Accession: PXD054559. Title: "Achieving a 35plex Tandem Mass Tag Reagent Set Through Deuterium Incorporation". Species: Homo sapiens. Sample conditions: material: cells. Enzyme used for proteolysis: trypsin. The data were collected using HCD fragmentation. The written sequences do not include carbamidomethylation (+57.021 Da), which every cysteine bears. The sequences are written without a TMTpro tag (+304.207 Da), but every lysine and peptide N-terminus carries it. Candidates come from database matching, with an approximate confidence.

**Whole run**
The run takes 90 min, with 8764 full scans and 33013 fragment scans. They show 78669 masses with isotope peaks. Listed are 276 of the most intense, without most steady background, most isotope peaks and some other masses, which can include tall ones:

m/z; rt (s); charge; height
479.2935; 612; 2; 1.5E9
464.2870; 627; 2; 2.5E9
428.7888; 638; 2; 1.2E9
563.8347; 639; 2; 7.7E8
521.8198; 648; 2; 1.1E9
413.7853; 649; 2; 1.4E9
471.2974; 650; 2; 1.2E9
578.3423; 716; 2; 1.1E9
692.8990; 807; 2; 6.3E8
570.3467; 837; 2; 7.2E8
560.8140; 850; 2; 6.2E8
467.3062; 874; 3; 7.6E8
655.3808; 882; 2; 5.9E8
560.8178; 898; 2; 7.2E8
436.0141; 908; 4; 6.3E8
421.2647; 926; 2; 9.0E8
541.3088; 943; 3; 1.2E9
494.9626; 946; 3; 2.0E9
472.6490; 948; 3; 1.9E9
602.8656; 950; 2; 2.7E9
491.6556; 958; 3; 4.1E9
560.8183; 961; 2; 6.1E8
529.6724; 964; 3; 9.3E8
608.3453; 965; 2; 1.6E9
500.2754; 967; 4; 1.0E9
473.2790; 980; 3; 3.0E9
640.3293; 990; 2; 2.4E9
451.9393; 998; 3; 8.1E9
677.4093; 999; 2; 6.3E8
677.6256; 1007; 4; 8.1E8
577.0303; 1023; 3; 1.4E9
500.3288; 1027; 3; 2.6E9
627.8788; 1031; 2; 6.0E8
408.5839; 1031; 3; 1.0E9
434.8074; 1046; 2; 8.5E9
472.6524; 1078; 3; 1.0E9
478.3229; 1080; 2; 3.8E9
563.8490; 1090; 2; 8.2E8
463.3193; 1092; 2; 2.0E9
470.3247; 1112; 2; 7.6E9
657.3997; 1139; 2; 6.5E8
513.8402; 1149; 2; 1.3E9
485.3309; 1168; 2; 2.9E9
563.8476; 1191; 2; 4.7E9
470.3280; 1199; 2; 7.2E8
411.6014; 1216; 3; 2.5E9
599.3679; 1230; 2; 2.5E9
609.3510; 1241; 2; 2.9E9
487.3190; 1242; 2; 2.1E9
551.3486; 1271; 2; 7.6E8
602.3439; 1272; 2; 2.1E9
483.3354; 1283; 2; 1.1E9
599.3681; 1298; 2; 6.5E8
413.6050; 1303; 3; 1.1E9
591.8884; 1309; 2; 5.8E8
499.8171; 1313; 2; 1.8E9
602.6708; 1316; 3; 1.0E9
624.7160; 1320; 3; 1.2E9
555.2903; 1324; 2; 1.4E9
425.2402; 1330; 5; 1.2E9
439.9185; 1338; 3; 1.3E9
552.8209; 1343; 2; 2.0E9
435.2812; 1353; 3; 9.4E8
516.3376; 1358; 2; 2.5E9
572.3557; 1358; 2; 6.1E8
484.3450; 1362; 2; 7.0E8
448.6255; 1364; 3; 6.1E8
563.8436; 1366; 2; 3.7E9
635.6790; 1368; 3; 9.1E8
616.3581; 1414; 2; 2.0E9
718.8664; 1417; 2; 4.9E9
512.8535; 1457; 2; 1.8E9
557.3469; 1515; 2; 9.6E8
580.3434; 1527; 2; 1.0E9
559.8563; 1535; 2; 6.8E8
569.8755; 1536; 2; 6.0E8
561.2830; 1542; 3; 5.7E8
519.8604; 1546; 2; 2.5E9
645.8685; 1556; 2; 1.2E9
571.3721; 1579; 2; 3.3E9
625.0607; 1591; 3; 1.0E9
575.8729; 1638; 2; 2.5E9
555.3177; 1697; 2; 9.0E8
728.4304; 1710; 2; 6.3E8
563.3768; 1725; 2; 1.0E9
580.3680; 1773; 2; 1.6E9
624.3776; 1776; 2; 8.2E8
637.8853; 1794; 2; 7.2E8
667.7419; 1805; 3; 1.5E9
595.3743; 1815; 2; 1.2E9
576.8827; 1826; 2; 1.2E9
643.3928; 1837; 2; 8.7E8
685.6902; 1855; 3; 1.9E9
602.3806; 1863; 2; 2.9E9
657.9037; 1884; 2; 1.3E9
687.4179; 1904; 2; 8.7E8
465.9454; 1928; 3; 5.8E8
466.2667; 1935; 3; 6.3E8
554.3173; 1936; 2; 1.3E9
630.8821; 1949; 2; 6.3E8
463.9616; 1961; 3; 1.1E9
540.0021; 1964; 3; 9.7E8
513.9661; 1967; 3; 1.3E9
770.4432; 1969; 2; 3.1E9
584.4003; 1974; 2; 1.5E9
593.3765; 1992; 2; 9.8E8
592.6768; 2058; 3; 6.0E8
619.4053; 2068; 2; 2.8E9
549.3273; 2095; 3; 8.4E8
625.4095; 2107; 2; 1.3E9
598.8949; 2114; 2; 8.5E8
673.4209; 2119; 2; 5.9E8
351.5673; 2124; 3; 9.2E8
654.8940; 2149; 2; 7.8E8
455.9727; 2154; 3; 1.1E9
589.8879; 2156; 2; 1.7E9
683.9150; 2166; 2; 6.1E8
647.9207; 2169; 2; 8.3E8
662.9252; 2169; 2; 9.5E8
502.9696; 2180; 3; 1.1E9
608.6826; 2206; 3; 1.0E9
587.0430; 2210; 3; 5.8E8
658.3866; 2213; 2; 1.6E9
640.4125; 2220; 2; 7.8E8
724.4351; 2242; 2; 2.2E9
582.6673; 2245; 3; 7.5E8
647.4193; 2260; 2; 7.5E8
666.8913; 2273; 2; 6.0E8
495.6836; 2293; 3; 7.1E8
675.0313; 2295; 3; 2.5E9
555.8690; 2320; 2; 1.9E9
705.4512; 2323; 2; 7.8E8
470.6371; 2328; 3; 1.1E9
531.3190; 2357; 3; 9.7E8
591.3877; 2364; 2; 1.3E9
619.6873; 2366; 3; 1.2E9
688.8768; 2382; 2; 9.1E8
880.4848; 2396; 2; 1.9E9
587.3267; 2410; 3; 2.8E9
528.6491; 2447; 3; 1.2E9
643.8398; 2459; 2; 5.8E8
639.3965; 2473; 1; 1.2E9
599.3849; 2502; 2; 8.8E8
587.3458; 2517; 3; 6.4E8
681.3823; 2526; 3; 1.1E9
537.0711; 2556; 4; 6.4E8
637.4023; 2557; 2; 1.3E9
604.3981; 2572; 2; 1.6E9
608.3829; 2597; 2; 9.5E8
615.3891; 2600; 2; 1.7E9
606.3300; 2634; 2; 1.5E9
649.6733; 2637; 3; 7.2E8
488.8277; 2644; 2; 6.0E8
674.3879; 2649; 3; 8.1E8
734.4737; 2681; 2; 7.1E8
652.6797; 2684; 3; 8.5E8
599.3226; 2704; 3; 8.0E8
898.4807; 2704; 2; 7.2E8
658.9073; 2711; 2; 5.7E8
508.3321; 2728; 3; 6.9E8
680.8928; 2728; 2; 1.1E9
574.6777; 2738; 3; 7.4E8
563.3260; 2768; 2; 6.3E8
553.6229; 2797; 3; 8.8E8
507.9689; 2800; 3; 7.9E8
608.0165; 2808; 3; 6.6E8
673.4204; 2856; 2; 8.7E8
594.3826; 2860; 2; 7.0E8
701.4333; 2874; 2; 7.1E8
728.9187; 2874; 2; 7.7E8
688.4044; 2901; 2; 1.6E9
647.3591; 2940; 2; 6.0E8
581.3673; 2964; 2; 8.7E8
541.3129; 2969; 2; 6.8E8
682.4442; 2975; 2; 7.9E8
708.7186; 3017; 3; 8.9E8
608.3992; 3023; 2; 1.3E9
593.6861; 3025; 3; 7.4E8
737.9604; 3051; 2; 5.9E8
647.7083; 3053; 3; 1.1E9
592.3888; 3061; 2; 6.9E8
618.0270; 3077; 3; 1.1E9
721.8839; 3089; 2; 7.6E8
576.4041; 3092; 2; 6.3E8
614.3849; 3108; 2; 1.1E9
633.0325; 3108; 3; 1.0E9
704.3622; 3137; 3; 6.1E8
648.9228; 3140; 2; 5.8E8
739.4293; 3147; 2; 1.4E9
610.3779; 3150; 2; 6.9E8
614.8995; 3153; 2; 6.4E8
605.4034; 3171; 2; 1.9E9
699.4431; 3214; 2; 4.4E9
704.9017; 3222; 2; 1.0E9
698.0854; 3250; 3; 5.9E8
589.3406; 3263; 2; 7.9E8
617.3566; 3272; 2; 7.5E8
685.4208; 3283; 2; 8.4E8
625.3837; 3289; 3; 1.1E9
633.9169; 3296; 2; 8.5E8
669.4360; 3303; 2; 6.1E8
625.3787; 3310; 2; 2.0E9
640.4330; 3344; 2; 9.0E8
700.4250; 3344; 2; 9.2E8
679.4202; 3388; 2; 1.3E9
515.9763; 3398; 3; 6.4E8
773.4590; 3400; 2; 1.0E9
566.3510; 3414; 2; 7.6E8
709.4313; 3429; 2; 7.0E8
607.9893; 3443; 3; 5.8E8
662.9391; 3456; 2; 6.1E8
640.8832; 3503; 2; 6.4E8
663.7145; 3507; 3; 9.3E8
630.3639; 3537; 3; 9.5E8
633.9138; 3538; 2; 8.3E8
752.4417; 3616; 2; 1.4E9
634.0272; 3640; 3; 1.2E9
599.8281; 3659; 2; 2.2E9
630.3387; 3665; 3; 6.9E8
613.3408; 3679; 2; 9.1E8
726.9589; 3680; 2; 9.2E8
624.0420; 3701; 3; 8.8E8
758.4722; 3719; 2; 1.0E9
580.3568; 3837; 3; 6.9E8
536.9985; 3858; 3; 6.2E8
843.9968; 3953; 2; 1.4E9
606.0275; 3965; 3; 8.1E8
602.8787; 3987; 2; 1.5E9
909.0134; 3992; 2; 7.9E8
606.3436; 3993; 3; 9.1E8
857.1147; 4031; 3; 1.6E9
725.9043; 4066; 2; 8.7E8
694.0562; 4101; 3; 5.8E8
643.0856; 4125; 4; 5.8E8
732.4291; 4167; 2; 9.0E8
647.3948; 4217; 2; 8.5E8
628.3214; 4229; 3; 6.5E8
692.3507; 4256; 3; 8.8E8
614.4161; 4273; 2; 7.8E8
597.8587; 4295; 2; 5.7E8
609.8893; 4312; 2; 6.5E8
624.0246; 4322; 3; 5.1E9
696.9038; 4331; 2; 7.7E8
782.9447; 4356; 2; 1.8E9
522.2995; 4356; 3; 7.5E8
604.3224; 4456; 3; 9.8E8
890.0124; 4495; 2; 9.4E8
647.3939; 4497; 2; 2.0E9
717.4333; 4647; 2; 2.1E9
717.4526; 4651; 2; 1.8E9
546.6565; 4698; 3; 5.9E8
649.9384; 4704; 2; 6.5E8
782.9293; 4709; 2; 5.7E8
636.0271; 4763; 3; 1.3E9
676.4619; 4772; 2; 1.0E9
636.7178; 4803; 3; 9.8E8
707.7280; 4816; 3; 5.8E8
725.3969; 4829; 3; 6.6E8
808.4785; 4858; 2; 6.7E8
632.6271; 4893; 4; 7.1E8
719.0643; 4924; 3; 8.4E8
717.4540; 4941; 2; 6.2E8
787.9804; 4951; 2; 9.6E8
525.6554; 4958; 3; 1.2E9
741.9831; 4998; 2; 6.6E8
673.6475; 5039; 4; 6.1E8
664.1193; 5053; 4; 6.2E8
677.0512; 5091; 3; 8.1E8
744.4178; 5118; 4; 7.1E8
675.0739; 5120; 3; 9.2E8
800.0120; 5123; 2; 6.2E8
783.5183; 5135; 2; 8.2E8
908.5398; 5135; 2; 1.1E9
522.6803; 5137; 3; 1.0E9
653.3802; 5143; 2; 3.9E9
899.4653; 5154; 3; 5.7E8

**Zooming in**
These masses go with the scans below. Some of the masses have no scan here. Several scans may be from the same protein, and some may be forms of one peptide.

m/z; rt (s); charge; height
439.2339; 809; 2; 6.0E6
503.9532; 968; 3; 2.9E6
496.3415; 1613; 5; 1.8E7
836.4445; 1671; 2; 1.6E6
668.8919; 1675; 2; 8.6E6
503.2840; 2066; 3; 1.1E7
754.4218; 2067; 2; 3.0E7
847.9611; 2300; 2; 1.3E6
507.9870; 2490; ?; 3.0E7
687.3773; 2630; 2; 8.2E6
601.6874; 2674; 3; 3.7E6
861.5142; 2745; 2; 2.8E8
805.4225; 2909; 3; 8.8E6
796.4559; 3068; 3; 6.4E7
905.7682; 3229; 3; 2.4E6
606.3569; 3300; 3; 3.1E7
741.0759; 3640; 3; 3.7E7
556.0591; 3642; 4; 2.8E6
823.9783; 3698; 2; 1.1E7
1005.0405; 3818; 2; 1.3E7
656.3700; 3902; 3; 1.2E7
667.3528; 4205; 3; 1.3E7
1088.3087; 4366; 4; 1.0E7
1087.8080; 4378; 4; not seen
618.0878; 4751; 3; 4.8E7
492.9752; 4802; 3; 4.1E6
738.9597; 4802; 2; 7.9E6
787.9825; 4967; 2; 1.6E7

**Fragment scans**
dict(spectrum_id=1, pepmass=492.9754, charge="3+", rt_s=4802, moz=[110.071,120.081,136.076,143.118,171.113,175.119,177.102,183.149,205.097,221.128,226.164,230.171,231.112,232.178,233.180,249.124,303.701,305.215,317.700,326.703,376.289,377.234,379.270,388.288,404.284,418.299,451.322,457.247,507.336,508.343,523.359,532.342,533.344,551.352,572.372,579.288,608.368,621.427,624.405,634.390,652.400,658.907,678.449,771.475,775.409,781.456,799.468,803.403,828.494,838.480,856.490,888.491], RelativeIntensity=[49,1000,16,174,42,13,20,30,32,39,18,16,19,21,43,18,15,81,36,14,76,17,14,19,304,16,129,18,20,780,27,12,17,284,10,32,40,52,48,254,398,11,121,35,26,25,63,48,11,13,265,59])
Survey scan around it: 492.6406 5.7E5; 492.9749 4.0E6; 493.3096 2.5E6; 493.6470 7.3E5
Peak labels:
y1+: 451.322
y1++: 226.164
y2+: 508.343
y3+: 621.427
y4+: 678.449
b1+: 404.284
b2+: 551.352
b3+: 652.400
b4+: 799.468
b5+: 856.490
b2-H2O+: 533.344
b3-H2O+: 634.390
b4-H2O+: 781.456
b5-H2O+: 838.480
a1+: 376.289
a2+: 523.359
a3+: 624.405
a4+: 771.475
a5+: 828.494
internal-GL-CO: 143.118
internal-GL: 171.113
internal-FG-CO: 177.102
internal-FG: 205.097
internal-FT-CO: 221.128
internal-FT-H2O: 231.112
internal-FT: 249.124
imm(F): 120.081
tag ion: 305.215
Rank 1: VFTFGLGK [firm]
From: Beta/gamma crystallin domain-containing protein 1 (CRYBG1, Q9Y4K1)

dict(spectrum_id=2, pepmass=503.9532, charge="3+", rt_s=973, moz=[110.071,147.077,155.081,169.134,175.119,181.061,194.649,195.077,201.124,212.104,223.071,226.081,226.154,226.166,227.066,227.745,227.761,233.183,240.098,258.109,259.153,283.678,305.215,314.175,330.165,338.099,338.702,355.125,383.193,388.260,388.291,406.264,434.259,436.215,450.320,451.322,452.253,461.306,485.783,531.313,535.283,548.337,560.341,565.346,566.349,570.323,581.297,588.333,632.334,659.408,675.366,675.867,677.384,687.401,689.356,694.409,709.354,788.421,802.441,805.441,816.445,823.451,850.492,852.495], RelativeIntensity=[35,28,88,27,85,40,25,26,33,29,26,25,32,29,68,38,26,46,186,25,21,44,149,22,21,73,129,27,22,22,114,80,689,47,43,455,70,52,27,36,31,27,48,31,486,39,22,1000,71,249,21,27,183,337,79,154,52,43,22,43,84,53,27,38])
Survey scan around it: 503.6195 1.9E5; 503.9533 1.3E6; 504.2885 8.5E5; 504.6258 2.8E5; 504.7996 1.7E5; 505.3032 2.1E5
Peak labels:
y1+: 451.322
y1++: 226.166
y2+: 566.349
y2++: 283.678
y3+: 694.409
y4+: 823.451
b1+: 434.259
b2+: 531.313
b3+: 588.333
b4+: 687.401
b5+: 816.445
y2-H2O+: 548.337
y3-NH3+: 677.384
y3-H2O++: 338.702
y4-H2O+: 805.441
b3-H2O+: 570.323
a1+: 406.264
a3+: 560.341
a4+: 659.408
internal-PG: 155.081
internal-EQ-H2O: 240.098
internal-EQ: 258.109
internal-PGVE: 383.193
tag ion: 305.215
Rank 1: EPGVEQDK [firm]
From: Discoidin, CUB and LCCL domain-containing protein 2 (DCBLD2, Q96PD2)

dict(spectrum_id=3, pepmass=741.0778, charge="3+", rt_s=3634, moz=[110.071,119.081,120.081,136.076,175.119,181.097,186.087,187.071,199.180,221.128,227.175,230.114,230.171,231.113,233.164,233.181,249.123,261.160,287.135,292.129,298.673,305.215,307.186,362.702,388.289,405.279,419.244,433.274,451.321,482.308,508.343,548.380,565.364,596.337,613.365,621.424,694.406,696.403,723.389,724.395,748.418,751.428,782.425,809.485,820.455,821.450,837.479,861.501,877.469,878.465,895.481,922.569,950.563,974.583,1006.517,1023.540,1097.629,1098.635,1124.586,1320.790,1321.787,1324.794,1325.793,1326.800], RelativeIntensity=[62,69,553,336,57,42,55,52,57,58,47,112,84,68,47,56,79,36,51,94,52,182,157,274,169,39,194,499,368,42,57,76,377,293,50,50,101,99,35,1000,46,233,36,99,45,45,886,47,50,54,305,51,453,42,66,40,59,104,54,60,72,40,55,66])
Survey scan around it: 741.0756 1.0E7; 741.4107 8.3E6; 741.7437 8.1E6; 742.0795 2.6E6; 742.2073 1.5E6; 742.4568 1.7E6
Peak labels:
y1+: 451.321
y2+: 565.364
y3+: 694.406
y4+: 751.428
y6+: 895.481
y7+: 1023.540
y8+: 1124.586
b1+: 433.274
b2+: 596.337
b3+: 724.395
b4+: 837.479
b5+: 950.563
b6+: 1097.629
y6-H2O+: 877.469
y7-NH3+: 1006.517
b4-NH3+: 820.455
a1+: 405.279
a3+: 696.403
a4+: 809.485
a5+: 922.569
internal-QG: 186.087
internal-GE: 187.071
internal-LL-CO: 199.180
internal-FT-CO: 221.128
internal-LL: 227.175
internal-TQ: 230.114
internal-FT-H2O: 231.113
internal-LF-CO: 233.164
internal-FT: 249.123
internal-LF: 261.160
internal-TQG: 287.135
internal-YQ: 292.129
imm(F): 120.081
imm(Y): 136.076
tag ion: 305.215
y6-H2O+ isotope: 878.465
Rank 1: QYQLLFTQGSGENK [firm]
From: Signal peptide peptidase (HM13, Q8TCT9)

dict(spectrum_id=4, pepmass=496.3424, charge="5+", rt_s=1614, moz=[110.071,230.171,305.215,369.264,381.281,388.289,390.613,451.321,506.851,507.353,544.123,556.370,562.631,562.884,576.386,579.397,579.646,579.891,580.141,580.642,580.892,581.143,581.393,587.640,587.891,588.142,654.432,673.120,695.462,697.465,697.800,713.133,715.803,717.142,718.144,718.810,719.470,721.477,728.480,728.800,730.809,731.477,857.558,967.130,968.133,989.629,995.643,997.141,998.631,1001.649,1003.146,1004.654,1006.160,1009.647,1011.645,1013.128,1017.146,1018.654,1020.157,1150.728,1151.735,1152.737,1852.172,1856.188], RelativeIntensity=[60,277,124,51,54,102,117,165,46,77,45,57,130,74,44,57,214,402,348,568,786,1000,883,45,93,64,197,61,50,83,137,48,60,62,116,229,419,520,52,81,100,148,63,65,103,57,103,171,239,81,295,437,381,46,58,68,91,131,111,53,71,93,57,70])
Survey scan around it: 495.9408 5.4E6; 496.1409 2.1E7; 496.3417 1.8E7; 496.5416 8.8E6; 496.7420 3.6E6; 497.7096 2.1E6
Peak labels:
y1+: 451.321
y4++: 556.370
y6++: 654.432
b1++: 369.264
b2+++: 390.613
tag ion: 305.215
Rank 1: KKPVEVKK picked at isotope +1 [speculative]
From: FACT complex subunit SSRP1 (SSRP1, Q08945), if the peptide is right

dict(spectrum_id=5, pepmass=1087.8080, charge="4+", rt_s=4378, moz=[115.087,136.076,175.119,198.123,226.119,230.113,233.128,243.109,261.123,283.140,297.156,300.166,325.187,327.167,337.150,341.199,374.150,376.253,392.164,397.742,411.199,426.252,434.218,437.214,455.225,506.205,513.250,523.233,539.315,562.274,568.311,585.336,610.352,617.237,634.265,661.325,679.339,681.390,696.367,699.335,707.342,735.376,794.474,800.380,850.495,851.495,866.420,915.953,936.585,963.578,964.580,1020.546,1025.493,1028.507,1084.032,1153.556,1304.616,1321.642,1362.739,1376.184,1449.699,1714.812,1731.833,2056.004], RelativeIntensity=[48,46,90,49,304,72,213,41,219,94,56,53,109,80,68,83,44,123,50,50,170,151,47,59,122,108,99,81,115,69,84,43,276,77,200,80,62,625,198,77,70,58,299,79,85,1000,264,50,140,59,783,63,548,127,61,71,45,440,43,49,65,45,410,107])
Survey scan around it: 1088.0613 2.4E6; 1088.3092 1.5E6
Peak labels:
y1+: 175.119
y3+: 434.218
y4+: 562.274
y5+: 699.335
y6+: 800.380
y8+: 1025.493
y8++: 513.250
y9+: 1153.556
y11+: 1321.642
y11++: 661.325
y12+: 1449.699
y15+: 1731.833
y15++: 866.420
y16++: 915.953
y18+: 2056.004
y18++: 1028.507
y24++: 1376.184
b1+: 376.253
b2+: 539.315
b3+: 610.352
b4+: 681.390
b5+: 794.474
b6+: 851.495
b7+: 964.580
y11-NH3+: 1304.616
y15-NH3+: 1714.812
y19-NH3++: 1084.032
a7+: 936.585
internal-QP-CO: 198.123
internal-QP: 226.119
internal-QT: 230.113
internal-PY-CO: 233.128
internal-NQ: 243.109
internal-PY: 261.123
internal-PGQ: 283.140
internal-QPA: 297.156
internal-PQV: 325.187
internal-PQT: 327.167
internal-MNQ: 374.150
internal-PYM: 392.164
internal-PGQQ: 411.199
internal-QPQT: 455.225
internal-PYMN: 506.205
internal-PQTQL: 568.311
internal-PYMNQ: 634.265
internal-PQTQLQ: 696.367
imm(Y): 136.076
Rank 1: AYAALGLPYMNQPQTQLQPQVPGQQPAQPQTHQQMR [firm]
From: CREB-binding protein (CREBBP, Q92793)

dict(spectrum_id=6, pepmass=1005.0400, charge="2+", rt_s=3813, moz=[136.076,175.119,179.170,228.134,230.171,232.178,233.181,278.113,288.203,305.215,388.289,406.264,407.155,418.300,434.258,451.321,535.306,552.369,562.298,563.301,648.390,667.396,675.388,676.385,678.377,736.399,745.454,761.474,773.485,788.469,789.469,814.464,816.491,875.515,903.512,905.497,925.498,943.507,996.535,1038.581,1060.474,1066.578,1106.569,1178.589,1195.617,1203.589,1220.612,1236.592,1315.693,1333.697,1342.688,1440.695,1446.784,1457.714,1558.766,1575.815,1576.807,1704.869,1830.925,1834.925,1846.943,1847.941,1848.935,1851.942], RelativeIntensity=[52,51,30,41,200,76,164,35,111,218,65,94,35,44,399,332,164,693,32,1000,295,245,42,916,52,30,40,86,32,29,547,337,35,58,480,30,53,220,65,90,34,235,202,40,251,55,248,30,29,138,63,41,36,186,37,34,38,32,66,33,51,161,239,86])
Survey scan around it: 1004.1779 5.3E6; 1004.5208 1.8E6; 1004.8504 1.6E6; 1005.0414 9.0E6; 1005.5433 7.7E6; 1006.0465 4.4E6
Peak labels:
y1+: 451.321
y2+: 552.369
y3+: 667.396
y4+: 814.464
y5+: 943.507
y6+: 1106.569
y7+: 1220.612
y8+: 1333.697
y9+: 1446.784
y10+: 1575.815
b1+: 434.258
b2+: 563.301
b3+: 676.385
b4+: 789.469
b5+: 903.512
b6+: 1066.578
b7+: 1195.617
b8+: 1342.688
b9+: 1457.714
b10+: 1558.766
y5-H2O+: 925.498
y7-NH3+: 1203.589
y8-H2O+: 1315.693
b7-NH3+: 1178.589
b9-NH3+: 1440.695
a1+: 406.264
a2+: 535.306
a3+: 648.390
a4+: 761.474
a5+: 875.515
a6+: 1038.581
parent-NH3++: 996.535
internal-IN: 228.134
internal-NY: 278.113
internal-NYE: 407.155
imm(Y): 136.076
tag ion: 305.215
y10+ isotope: 1576.807
Rank 1: EEIINYEFDTK [firm]
From: Signal peptide peptidase (HM13, Q8TCT9)

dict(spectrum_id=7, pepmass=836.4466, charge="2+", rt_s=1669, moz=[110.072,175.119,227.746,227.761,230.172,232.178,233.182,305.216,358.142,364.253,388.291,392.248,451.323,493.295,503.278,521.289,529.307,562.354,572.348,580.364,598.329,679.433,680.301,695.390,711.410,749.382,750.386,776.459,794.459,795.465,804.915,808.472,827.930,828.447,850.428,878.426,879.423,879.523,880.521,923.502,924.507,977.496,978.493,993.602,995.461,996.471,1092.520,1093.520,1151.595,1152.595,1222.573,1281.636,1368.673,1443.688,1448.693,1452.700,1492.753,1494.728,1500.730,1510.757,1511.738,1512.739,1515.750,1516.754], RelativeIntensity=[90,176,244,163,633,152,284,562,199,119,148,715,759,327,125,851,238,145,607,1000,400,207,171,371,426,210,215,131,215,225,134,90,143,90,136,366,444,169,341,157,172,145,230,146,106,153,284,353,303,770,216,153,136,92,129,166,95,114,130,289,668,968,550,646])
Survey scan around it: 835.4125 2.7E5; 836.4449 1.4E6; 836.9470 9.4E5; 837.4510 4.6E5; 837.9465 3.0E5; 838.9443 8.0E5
Peak labels:
y1+: 451.323
y2+: 580.364
y3+: 695.390
y4+: 794.459
y5+: 923.502
y7+: 1151.595
b1+: 392.248
b2+: 521.289
b4+: 749.382
b5+: 878.426
b6+: 977.496
b7+: 1092.520
y2-H2O+: 562.354
b2-H2O+: 503.278
a1+: 364.253
a2+: 493.295
a5+: 850.428
parent-NH3++: 827.930
internal-EPM: 358.142
tag ion: 305.216
y5+ isotope: 924.507
b7+ isotope: 1093.520
Rank 1: SEPMEVDEK [firm]
From: CREB-binding protein (CREBBP, Q92793)

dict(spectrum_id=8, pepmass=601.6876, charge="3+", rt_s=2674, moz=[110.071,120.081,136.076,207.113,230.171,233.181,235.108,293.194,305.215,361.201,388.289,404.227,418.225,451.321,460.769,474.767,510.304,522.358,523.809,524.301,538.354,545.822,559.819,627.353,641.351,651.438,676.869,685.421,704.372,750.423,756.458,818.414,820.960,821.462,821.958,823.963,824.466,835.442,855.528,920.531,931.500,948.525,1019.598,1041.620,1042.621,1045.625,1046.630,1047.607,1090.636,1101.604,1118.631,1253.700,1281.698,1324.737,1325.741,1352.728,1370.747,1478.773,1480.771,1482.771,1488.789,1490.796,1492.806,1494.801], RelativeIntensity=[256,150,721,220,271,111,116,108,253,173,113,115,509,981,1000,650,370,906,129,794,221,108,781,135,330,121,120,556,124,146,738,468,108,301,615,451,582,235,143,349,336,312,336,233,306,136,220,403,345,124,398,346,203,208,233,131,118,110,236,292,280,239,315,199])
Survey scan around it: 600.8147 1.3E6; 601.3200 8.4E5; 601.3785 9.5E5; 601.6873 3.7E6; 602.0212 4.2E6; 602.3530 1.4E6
Peak labels:
y1+: 451.321
y2+: 522.358
y3+: 685.421
y4+: 756.458
y5+: 855.528
b3++: 361.201
b4+: 835.442
b4++: 418.225
b5+: 948.525
b5++: 474.767
b6++: 524.301
b7+: 1118.631
b7++: 559.819
b8+: 1281.698
b8++: 641.351
b9+: 1352.728
b9++: 676.869
y9-H2O+: 1324.737
b3-NH3+: 704.372
b4-NH3+: 818.414
b5-NH3+: 931.500
b7-NH3+: 1101.604
a5+: 920.531
a7+: 1090.636
a8+: 1253.700
internal-AY-CO: 207.113
internal-AY: 235.108
imm(Y): 136.076
tag ion: 305.215
y9-H2O+ isotope: 1325.741
Rank 1: RMENLVAYAK [firm]
From: CREB-binding protein (CREBBP, Q92793)

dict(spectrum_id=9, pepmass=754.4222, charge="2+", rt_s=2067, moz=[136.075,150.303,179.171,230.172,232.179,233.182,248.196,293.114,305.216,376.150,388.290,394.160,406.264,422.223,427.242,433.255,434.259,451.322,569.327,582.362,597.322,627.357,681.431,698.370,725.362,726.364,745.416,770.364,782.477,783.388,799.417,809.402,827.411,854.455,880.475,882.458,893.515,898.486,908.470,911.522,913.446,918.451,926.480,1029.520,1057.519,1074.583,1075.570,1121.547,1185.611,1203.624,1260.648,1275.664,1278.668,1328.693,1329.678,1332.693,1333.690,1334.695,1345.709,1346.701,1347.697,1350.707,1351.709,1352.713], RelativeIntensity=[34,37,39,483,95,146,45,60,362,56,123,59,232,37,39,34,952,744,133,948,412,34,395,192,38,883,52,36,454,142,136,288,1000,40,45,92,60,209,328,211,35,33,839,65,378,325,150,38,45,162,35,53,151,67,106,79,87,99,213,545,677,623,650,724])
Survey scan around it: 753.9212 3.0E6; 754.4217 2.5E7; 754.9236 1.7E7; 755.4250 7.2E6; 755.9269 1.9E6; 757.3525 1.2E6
Peak labels:
y1+: 451.322
y2+: 582.362
y3+: 681.431
y4+: 782.477
y5+: 911.522
y6+: 1074.583
b1+: 434.259
b2+: 597.322
b3+: 726.364
b4+: 827.411
b5+: 926.480
b6+: 1057.519
y5-H2O+: 893.515
b4-H2O+: 809.402
b5-H2O+: 908.470
a1+: 406.264
a2+: 569.327
a3+: 698.370
a4+: 799.417
a5+: 898.486
a6+: 1029.520
parent-H2O++: 745.416
internal-YE: 293.114
internal-YET-H2O: 376.150
internal-YET: 394.160
imm(Y): 136.075
tag ion: 305.216
Rank 1: EYETVMK [firm]
From: Cleavage stimulation factor subunit 3 (CSTF3, Q12996)

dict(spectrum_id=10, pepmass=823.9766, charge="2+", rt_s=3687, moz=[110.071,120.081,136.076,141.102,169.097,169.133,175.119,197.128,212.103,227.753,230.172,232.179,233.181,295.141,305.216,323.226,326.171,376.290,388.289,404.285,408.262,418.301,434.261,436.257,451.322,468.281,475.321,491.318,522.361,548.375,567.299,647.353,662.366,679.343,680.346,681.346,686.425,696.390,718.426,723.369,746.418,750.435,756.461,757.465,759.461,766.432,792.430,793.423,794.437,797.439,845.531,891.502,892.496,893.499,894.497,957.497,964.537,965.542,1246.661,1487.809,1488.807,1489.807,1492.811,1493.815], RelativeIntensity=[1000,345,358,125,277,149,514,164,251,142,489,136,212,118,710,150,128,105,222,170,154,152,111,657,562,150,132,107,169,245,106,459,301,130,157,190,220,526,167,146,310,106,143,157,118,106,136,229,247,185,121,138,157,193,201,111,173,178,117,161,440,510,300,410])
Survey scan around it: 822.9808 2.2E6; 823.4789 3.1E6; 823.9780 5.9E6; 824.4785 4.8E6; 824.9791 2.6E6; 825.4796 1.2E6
Against scan 8, this peptide measures about 156.10 Da lighter. The peaks in common include scan 8's y1+, y2+ and y4+. Shifted by that mass: that scan's b4+ to 679.343 (b3+ here), b5+ to 792.430 (b4+ here).
Peak labels:
y1+: 451.322
y2+: 522.361
y4+: 756.461
b1+: 436.257
b3+: 679.343
b4+: 792.430
b5+: 891.502
a1+: 408.262
imm(Y): 136.076
tag ion: 305.216
Rank 1: MENLVAYAK [firm]
From: CREB-binding protein (CREBBP, Q92793)

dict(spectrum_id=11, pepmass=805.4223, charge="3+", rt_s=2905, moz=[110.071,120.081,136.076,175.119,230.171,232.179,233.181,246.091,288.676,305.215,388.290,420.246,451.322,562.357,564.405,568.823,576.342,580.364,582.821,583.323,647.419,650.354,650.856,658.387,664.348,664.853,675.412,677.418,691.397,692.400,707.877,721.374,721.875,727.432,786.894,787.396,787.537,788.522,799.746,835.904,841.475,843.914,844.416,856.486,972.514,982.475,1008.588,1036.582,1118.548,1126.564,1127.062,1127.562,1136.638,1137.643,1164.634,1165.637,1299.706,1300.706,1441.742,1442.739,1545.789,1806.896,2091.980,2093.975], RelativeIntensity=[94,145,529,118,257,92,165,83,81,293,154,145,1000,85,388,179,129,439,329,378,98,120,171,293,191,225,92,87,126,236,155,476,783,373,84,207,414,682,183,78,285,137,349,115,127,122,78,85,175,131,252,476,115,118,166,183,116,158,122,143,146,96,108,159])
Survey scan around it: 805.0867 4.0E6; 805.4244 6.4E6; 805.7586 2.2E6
Peak labels:
y1+: 451.322
y2+: 580.364
y3+: 727.432
y4+: 841.475
y5+: 972.514
b1+: 420.246
b2+: 576.342
b2++: 288.676
b3+: 675.412
b6+: 1036.582
b7+: 1164.634
b7++: 582.821
b8++: 664.348
b9+: 1441.742
b9++: 721.374
b10++: 786.894
b11++: 843.914
y2-H2O+: 562.357
b3-NH3+: 658.387
b5-NH3+: 856.486
a3+: 647.419
a7+: 1136.638
imm(F): 120.081
imm(Y): 136.076
tag ion: 305.215
b7++ isotope: 583.323
b8++ isotope: 664.853
b9++ isotope: 721.875
b10++ isotope: 787.396
b11++ isotope: 844.416
a7+ isotope: 1137.643
b7+ isotope: 1165.637
b9+ isotope: 1442.739
Rank 1: DRVPTYQYNMNFEK picked at isotope +1 [good]
From: Caspase-7 (CASP7, P55210)

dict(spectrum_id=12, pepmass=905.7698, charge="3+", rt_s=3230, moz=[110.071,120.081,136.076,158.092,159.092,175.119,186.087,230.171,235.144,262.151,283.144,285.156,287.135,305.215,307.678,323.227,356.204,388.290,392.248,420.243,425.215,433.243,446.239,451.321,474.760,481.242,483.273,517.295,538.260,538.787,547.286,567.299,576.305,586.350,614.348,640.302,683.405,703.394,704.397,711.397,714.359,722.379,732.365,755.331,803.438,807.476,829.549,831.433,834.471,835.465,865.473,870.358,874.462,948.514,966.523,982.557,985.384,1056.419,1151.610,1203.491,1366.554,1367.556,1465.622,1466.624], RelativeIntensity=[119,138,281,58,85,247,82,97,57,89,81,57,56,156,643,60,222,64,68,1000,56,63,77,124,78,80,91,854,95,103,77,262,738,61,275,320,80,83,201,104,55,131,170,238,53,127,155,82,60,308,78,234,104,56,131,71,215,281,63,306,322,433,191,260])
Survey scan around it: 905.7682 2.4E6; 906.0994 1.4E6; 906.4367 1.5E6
Peak labels:
y1+: 175.119
y2+: 262.151
y3+: 425.215
y5+: 640.302
y6+: 755.331
y7+: 870.358
y8+: 985.384
y9+: 1056.419
y10+: 1203.491
y11+: 1366.554
y12+: 1465.622
b1+: 420.243
b2+: 517.295
b3+: 614.348
b4+: 711.397
b6+: 865.473
b7+: 966.523
b9+: 1151.610
y1-NH3+: 158.092
b7-H2O+: 948.514
a1+: 392.248
a3+: 586.350
a4+: 683.405
internal-QG: 186.087
internal-QGV: 285.156
internal-GTQ: 287.135
internal-PPPPG: 446.239
internal-VYFA: 481.242
internal-PPGTQG: 538.260
internal-PPPPGT: 547.286
imm(F): 120.081
imm(Y): 136.076
tag ion: 305.215
y11+ isotope: 1367.556
y12+ isotope: 1466.624
Rank 1: DPPPPGTQGVVYFADDDNTYSR [firm]
From: Galactosylgalactosylxylosylprotein 3-beta-glucuronosyltransferase 3 (B3GAT3, O94766)

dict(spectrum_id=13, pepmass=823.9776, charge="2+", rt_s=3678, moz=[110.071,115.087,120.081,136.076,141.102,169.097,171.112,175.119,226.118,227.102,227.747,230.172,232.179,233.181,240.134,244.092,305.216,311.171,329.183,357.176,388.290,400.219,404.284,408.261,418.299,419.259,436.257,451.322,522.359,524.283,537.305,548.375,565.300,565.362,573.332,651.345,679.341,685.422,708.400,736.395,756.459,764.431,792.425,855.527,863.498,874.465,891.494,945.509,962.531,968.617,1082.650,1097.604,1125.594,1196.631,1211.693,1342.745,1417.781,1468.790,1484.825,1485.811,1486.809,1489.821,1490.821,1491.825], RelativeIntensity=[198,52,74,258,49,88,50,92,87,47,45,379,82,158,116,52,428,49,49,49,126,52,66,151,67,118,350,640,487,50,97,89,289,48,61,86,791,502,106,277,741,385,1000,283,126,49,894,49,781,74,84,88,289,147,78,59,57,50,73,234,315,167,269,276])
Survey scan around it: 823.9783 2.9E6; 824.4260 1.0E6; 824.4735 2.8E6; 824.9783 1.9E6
Same precursor as scan 10 and at about the same time. Shared peaks include that scan's b1+, b3+, b4+, b5+, y1+, y2+ and y4+.
Peak labels:
y1+: 451.322
y2+: 522.359
y3+: 685.422
y4+: 756.459
y5+: 855.527
y6+: 968.617
y7+: 1082.650
y8+: 1211.693
b1+: 436.257
b2+: 565.300
b3+: 679.341
b4+: 792.425
b5+: 891.494
b6+: 962.531
b7+: 1125.594
b8+: 1196.631
b5-NH3+: 874.465
b6-NH3+: 945.509
a1+: 408.261
a2+: 537.305
a3+: 651.345
a4+: 764.431
a5+: 863.498
a7+: 1097.604
internal-VA: 171.112
internal-EN: 244.092
internal-ENL: 357.176
imm(Y): 136.076
tag ion: 305.216
Rank 1: MENLVAYAK [firm]
From: CREB-binding protein (CREBBP, Q92793)

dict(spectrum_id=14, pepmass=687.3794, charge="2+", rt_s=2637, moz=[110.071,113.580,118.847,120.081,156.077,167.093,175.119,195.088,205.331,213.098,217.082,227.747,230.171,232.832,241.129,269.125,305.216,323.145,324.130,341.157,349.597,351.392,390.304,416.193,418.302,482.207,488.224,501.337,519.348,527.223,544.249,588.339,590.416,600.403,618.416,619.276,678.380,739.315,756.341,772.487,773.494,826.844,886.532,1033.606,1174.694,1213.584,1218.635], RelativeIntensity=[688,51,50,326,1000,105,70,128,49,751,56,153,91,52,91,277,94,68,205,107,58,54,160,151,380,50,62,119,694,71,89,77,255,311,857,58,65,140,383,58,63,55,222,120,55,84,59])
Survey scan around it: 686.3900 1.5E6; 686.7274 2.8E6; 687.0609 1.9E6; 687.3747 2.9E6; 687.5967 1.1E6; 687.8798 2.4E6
Peak labels:
y1+: 156.077
y2+: 213.098
y3+: 341.157
y4+: 488.224
y7+: 756.341
b1+: 418.302
b2+: 519.348
b3+: 618.416
b5+: 772.487
b6+: 886.532
b7+: 1033.606
y2-H2O+: 195.088
y3-H2O+: 323.145
y3-NH3+: 324.130
y7-NH3+: 739.315
b2-H2O+: 501.337
b3-H2O+: 600.403
a1+: 390.304
a3+: 590.416
parent-H2O++: 678.380
internal-PGN: 269.125
internal-PGNF: 416.193
internal-PGNFQ: 544.249
imm(H): 110.071
imm(F): 120.081
tag ion: 305.216
Rank 1: ITVPGNFQGH [firm]
From: FACT complex subunit SSRP1 (SSRP1, Q08945)

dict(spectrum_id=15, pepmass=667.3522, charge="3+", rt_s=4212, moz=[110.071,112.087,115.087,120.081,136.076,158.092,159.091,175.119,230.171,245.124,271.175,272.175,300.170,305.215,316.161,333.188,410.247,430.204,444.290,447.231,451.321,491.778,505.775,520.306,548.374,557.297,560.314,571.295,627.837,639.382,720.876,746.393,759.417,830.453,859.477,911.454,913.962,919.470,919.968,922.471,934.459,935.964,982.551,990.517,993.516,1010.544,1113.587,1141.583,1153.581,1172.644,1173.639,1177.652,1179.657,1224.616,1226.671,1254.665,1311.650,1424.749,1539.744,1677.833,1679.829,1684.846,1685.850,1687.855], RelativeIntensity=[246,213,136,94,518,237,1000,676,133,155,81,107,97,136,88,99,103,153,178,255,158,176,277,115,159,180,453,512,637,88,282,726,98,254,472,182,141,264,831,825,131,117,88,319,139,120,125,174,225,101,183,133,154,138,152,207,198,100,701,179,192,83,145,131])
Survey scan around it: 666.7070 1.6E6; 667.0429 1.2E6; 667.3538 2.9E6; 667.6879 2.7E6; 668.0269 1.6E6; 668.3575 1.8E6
Peak labels:
y1+: 175.119
y3+: 333.188
y4+: 447.231
y5+: 560.314
y6+: 746.393
y7+: 859.477
y8+: 990.517
y9+: 1153.581
y10+: 1224.616
y11+: 1311.650
y13+: 1539.744
b6+: 1010.544
b6++: 505.775
b7+: 1141.583
b7++: 571.295
b8+: 1254.665
b8++: 627.837
b9++: 720.876
y1-NH3+: 158.092
y2-NH3+: 245.124
y3-NH3+: 316.161
y4-NH3+: 430.204
b2-NH3++: 271.175
b4-NH3+: 759.417
b5-NH3+: 830.453
b6-NH3+: 993.516
a6+: 982.551
a7+: 1113.587
a8+: 1226.671
internal-LW-CO: 272.175
internal-LW: 300.170
imm(R-NH3): 112.087
imm(Y): 136.076
imm(W): 159.091
tag ion: 305.215
Rank 1: RPMSAYMLWLNASR [good]
From: FACT complex subunit SSRP1 (SSRP1, Q08945)

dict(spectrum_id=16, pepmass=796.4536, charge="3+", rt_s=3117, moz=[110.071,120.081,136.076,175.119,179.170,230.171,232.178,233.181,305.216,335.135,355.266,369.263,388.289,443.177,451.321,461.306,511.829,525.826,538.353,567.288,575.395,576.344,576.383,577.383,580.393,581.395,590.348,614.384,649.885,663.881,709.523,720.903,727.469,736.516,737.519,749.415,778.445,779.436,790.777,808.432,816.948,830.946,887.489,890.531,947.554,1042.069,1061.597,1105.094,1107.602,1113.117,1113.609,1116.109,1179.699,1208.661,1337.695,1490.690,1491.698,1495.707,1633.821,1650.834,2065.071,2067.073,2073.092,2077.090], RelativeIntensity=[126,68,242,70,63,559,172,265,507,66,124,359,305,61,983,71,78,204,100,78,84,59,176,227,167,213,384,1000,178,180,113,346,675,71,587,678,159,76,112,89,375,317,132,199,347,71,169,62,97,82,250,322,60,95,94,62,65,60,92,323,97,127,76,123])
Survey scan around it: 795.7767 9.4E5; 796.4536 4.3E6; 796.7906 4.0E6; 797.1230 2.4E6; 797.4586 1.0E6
Peak labels:
y1+: 451.321
y2+: 614.384
y3+: 727.469
y4+: 890.531
y5+: 947.554
y6+: 1061.597
y7+: 1208.661
y11+: 1650.834
b1+: 737.519
b1++: 369.263
b3++: 461.306
b4++: 525.826
b5+: 1179.699
b5++: 590.348
b6++: 663.881
b7++: 720.903
b8++: 749.415
b9++: 830.946
b10++: 887.489
y11-NH3+: 1633.821
a1+: 709.523
parent-NH3+++: 790.777
internal-NGY: 335.135
internal-PSEE: 443.177
imm(F): 120.081
imm(Y): 136.076
tag ion: 305.216
Rank 1: KPSEEFNGYLYK [firm]
From: StAR-related lipid transfer protein 4 (STARD4, Q96DR4)

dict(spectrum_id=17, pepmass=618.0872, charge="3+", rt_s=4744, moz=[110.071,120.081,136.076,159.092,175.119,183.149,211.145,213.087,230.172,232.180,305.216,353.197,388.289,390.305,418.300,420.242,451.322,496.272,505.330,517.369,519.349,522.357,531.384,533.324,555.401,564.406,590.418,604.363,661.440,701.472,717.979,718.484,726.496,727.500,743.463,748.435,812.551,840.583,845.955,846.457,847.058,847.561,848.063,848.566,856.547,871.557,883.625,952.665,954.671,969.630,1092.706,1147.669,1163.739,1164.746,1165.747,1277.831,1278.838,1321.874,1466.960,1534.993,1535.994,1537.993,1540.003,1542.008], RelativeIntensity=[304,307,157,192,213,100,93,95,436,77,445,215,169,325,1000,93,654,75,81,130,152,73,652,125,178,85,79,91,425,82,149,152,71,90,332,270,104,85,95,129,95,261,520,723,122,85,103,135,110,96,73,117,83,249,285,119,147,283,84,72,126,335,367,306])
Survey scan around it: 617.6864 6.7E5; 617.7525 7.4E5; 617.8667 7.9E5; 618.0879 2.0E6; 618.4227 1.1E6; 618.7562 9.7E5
Peak labels:
y1+: 451.322
y2+: 883.625
y4++: 555.401
y6+: 1321.874
y6++: 661.440
y7++: 717.979
b1+: 418.300
b2+: 531.384
b4+: 743.463
b5+: 856.547
b6+: 969.630
b7++: 701.472
a1+: 390.305
internal-PDILK: 871.557
tag ion: 305.216
y7++ isotope: 718.484
Rank 1: ILPDILKK [firm]
From: Cystathionine beta-synthase (CBS, P35520)

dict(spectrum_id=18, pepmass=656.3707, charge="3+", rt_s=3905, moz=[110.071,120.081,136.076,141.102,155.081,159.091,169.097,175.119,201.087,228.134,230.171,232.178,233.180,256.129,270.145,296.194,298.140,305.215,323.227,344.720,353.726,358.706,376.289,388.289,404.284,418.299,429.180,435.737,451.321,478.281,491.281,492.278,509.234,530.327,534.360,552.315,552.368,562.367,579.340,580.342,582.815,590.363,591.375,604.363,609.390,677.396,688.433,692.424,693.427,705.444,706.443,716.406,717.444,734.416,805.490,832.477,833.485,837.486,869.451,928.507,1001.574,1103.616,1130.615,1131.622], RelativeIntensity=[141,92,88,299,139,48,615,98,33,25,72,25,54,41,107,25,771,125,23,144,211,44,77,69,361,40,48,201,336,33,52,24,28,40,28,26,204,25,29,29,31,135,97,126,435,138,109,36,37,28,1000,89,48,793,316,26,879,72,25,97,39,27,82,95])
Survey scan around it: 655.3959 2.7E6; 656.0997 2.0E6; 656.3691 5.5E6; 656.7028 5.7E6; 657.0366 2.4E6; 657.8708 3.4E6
Peak labels:
y1+: 451.321
y2+: 552.368
y3+: 609.390
y4+: 706.443
y4++: 353.726
y5+: 837.486
b1+: 404.284
b2+: 590.363
b3+: 677.396
b4+: 734.416
b5+: 833.485
b7+: 1001.574
b8+: 1130.615
y2-H2O+: 534.360
y3-H2O+: 591.375
y3-H2O++: 296.194
y4-H2O+: 688.433
y4-H2O++: 344.720
b4-H2O+: 716.406
a1+: 376.289
a2+: 562.367
a5+: 805.490
internal-PA-CO: 141.102
internal-PG: 155.081
internal-PA: 169.097
internal-AE: 201.087
internal-PGT: 256.129
internal-PAE: 298.140
internal-PAEM: 429.180
imm(W): 159.091
tag ion: 305.215
b8+ isotope: 1131.622
Rank 1: VWSGVPAEMPGTK [firm]
From: Protein FAN (NSMAF, Q92636)

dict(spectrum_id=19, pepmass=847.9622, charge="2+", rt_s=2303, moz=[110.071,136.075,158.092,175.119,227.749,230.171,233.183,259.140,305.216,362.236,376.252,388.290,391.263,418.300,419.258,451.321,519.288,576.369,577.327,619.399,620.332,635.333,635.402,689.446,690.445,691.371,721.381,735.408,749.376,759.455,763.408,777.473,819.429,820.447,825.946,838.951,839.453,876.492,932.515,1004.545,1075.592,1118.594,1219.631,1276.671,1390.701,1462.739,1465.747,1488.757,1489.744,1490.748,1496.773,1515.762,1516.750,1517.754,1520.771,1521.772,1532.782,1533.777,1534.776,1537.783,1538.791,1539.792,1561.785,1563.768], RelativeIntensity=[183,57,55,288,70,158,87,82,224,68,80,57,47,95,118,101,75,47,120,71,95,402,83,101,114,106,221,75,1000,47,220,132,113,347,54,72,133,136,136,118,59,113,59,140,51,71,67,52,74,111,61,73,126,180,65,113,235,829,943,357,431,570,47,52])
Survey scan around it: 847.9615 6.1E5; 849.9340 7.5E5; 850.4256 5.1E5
Peak labels:
y1+: 175.119
y5+: 519.288
y6+: 620.332
y7+: 691.371
y8+: 819.429
y9+: 932.515
y10+: 1118.594
y11+: 1219.631
y12+: 1276.671
b1+: 419.258
b3+: 577.327
b4+: 763.408
b5+: 876.492
b6+: 1004.545
b7+: 1075.592
y1-NH3+: 158.092
y2-NH3+: 259.140
a1+: 391.263
a4+: 735.408
parent-H2O++: 838.951
parent-NH3++: 839.453
tag ion: 305.216
Rank 1: NGTWLQATAATTR [firm]
From: Diphthine methyltransferase (DPH7, Q9BTV6)

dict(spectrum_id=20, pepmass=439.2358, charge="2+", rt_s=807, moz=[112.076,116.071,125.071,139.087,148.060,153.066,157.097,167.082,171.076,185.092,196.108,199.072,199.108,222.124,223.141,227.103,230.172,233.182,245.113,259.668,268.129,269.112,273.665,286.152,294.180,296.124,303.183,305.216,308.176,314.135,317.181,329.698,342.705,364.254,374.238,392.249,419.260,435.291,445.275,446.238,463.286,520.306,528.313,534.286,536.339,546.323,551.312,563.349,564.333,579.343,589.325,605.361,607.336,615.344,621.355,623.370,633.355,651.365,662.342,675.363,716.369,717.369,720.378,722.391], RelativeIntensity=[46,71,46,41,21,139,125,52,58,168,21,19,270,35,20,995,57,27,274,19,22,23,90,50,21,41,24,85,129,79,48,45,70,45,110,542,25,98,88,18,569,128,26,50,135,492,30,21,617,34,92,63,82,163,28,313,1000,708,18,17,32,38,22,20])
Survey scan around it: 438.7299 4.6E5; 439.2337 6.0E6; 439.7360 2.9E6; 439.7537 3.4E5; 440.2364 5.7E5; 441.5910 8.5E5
Peak labels: none made
Rank 1: no peptide assigned

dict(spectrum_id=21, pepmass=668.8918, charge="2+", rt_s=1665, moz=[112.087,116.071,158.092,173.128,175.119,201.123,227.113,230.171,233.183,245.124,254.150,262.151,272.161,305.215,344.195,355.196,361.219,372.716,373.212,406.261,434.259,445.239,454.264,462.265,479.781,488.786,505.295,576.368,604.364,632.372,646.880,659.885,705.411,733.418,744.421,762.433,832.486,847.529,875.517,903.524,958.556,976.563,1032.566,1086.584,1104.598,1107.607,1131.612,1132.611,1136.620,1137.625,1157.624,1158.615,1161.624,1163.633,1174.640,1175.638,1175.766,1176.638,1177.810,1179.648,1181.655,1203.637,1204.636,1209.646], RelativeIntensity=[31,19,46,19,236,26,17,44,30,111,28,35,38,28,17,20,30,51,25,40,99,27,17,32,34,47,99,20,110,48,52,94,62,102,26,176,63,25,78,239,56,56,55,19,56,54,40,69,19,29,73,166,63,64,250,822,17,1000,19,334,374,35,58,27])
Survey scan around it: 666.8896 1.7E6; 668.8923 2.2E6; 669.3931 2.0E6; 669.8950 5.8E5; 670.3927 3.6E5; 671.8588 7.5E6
Peak labels:
y1+: 175.119
y2+: 262.151
y3+: 361.219
y4+: 462.265
y6+: 632.372
y7+: 733.418
y8+: 832.486
y9+: 903.524
b1+: 434.259
b2+: 505.295
b3+: 604.364
b4+: 705.411
b5+: 762.433
b6+: 875.517
b7+: 976.563
y1-NH3+: 158.092
y2-NH3+: 245.124
y3-NH3+: 344.195
y4-NH3+: 445.239
b5-H2O+: 744.421
b7-H2O+: 958.556
a1+: 406.261
a3+: 576.368
parent-H2O++: 659.885
internal-AVT-H2O: 254.150
internal-AVT: 272.161
imm(R-NH3): 112.087
tag ion: 305.215
Rank 1: EAVTGITVSR [firm]
From: Protein FAN (NSMAF, Q92636)

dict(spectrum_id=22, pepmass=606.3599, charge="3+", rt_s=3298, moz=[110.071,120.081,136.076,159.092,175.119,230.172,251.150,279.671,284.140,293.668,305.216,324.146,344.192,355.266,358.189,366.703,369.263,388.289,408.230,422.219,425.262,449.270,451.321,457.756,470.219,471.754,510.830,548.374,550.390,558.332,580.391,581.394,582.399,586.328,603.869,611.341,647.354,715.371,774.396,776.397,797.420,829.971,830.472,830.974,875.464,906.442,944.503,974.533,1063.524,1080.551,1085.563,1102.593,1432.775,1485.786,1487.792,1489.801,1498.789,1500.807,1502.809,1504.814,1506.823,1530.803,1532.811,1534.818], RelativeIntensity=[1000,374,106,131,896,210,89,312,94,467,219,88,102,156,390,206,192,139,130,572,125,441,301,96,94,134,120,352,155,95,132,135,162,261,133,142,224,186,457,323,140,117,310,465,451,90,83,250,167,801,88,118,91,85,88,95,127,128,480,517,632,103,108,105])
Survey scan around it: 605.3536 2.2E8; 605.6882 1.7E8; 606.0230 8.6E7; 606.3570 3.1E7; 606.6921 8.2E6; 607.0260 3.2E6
Peak labels:
y1+: 175.119
y3+: 425.262
y4+: 611.341
y5+: 797.420
y7+: 1080.551
b1++: 369.263
b3++: 510.830
b4++: 603.869
y7-NH3+: 1063.524
internal-PWW: 470.219
internal-PWWWHL: 906.442
imm(H): 110.071
imm(W): 159.092
tag ion: 305.216
Rank 1: KPWWWHLR [firm]
From: Cystathionine beta-synthase (CBS, P35520)

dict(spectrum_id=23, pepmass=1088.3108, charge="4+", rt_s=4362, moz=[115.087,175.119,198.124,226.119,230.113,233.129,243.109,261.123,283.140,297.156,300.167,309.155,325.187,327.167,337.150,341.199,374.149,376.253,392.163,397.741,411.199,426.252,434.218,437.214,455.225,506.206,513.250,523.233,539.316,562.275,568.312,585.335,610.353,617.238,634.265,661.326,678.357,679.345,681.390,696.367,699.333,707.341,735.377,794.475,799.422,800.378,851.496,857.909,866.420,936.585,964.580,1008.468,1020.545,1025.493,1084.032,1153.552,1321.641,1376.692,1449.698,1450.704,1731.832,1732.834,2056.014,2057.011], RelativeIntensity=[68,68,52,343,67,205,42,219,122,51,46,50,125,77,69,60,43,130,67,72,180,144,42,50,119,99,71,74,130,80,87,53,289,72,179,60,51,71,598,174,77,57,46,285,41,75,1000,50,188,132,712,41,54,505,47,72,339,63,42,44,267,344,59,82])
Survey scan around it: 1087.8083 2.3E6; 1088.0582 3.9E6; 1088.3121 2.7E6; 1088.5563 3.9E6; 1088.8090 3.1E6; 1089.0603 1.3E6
Peak labels:
y1+: 175.119
y3+: 434.218
y4+: 562.275
y5+: 699.333
y6+: 800.378
y8+: 1025.493
y8++: 513.250
y9+: 1153.552
y11+: 1321.641
y11++: 661.326
y12+: 1449.698
y15+: 1731.832
y15++: 866.420
y18+: 2056.014
b1+: 376.253
b2+: 539.316
b3+: 610.353
b4+: 681.390
b5+: 794.475
b6+: 851.496
b7+: 964.580
y8-NH3+: 1008.468
y15-NH3++: 857.909
y19-NH3++: 1084.032
a7+: 936.585
internal-QP-CO: 198.124
internal-QP: 226.119
internal-QT: 230.113
internal-PY-CO: 233.129
internal-NQ: 243.109
internal-PY: 261.123
internal-PGQ: 283.140
internal-QPA: 297.156
internal-PQT-H2O: 309.155
internal-PQV: 325.187
internal-PQT: 327.167
internal-MNQ: 374.149
internal-PYM: 392.163
internal-PGQQ: 411.199
internal-QPQT: 455.225
internal-PYMN: 506.206
internal-PQTQL: 568.312
internal-PYMNQ: 634.265
internal-PQTQLQ: 696.367
y12+ isotope: 1450.704
y15+ isotope: 1732.834
y18+ isotope: 2057.011
Rank 1: AYAALGLPYMNQPQTQLQPQVPGQQPAQPQTHQQMR picked at isotope +2 [good]
From: CREB-binding protein (CREBBP, Q92793)

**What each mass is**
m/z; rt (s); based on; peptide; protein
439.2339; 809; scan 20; unknown; -
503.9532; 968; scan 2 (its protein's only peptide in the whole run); EPGVEQDK; DCBLD2 (rests on one peptide)
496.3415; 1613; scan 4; KKPVEVKK picked at isotope +1 (only a guess); SSRP1, if the peptide is right
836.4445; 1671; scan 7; SEPMEVDEK; CREBBP
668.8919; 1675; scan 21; EAVTGITVSR; NSMAF
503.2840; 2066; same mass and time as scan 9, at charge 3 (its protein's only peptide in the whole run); EYETVMK; CSTF3 (rests on one peptide)
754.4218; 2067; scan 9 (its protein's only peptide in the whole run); EYETVMK; CSTF3 (rests on one peptide)
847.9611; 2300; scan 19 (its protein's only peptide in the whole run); NGTWLQATAATTR; DPH7 (rests on one peptide)
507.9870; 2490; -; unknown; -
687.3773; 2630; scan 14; ITVPGNFQGH; SSRP1
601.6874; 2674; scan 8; RMENLVAYAK; CREBBP
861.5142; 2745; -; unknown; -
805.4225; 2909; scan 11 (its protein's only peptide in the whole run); DRVPTYQYNMNFEK picked at isotope +1; CASP7 (rests on one peptide)
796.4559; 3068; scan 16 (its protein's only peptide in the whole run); KPSEEFNGYLYK; STARD4 (rests on one peptide)
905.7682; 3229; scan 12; DPPPPGTQGVVYFADDDNTYSR; B3GAT3
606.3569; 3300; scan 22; KPWWWHLR; CBS
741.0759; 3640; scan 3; QYQLLFTQGSGENK; HM13
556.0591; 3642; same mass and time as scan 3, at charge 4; QYQLLFTQGSGENK; HM13
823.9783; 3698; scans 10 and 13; MENLVAYAK; CREBBP
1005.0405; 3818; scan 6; EEIINYEFDTK; HM13
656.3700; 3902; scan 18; VWSGVPAEMPGTK; NSMAF
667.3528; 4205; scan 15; RPMSAYMLWLNASR; SSRP1
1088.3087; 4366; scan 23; AYAALGLPYMNQPQTQLQPQVPGQQPAQPQTHQQMR picked at isotope +2; CREBBP
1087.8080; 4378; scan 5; AYAALGLPYMNQPQTQLQPQVPGQQPAQPQTHQQMR; CREBBP
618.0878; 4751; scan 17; ILPDILKK; CBS
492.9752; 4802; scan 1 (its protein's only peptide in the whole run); VFTFGLGK; CRYBG1 (rests on one peptide)
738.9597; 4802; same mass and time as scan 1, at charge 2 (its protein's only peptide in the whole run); VFTFGLGK; CRYBG1 (rests on one peptide)
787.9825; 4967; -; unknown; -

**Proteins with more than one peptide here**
- Scans 3 and 6: 2 peptides of Signal peptide peptidase (HM13, Q8TCT9). These scans cover residues 137-161 of its 377 residues.
- Scans 5, 7, 8, 10, 13 and 23: 4 peptides of CREB-binding protein (CREBBP, Q92793). These scans cover residues 484-519, 625-634 and 1043-1051 of its 2442 residues.
- Scans 14 and 15: 2 peptides of FACT complex subunit SSRP1 (SSRP1, Q08945). These scans cover residues 326-335 and 549-562 of its 709 residues. Scan 4 may belong here too.
- Scans 17 and 22: 2 peptides of Cystathionine beta-synthase (CBS, P35520). These scans cover residues 76-83 and 406-413 of its 551 residues.
- Scans 18 and 21: 2 peptides of Protein FAN (NSMAF, Q92636). These scans cover residues 631-640 and 738-750 of its 917 residues.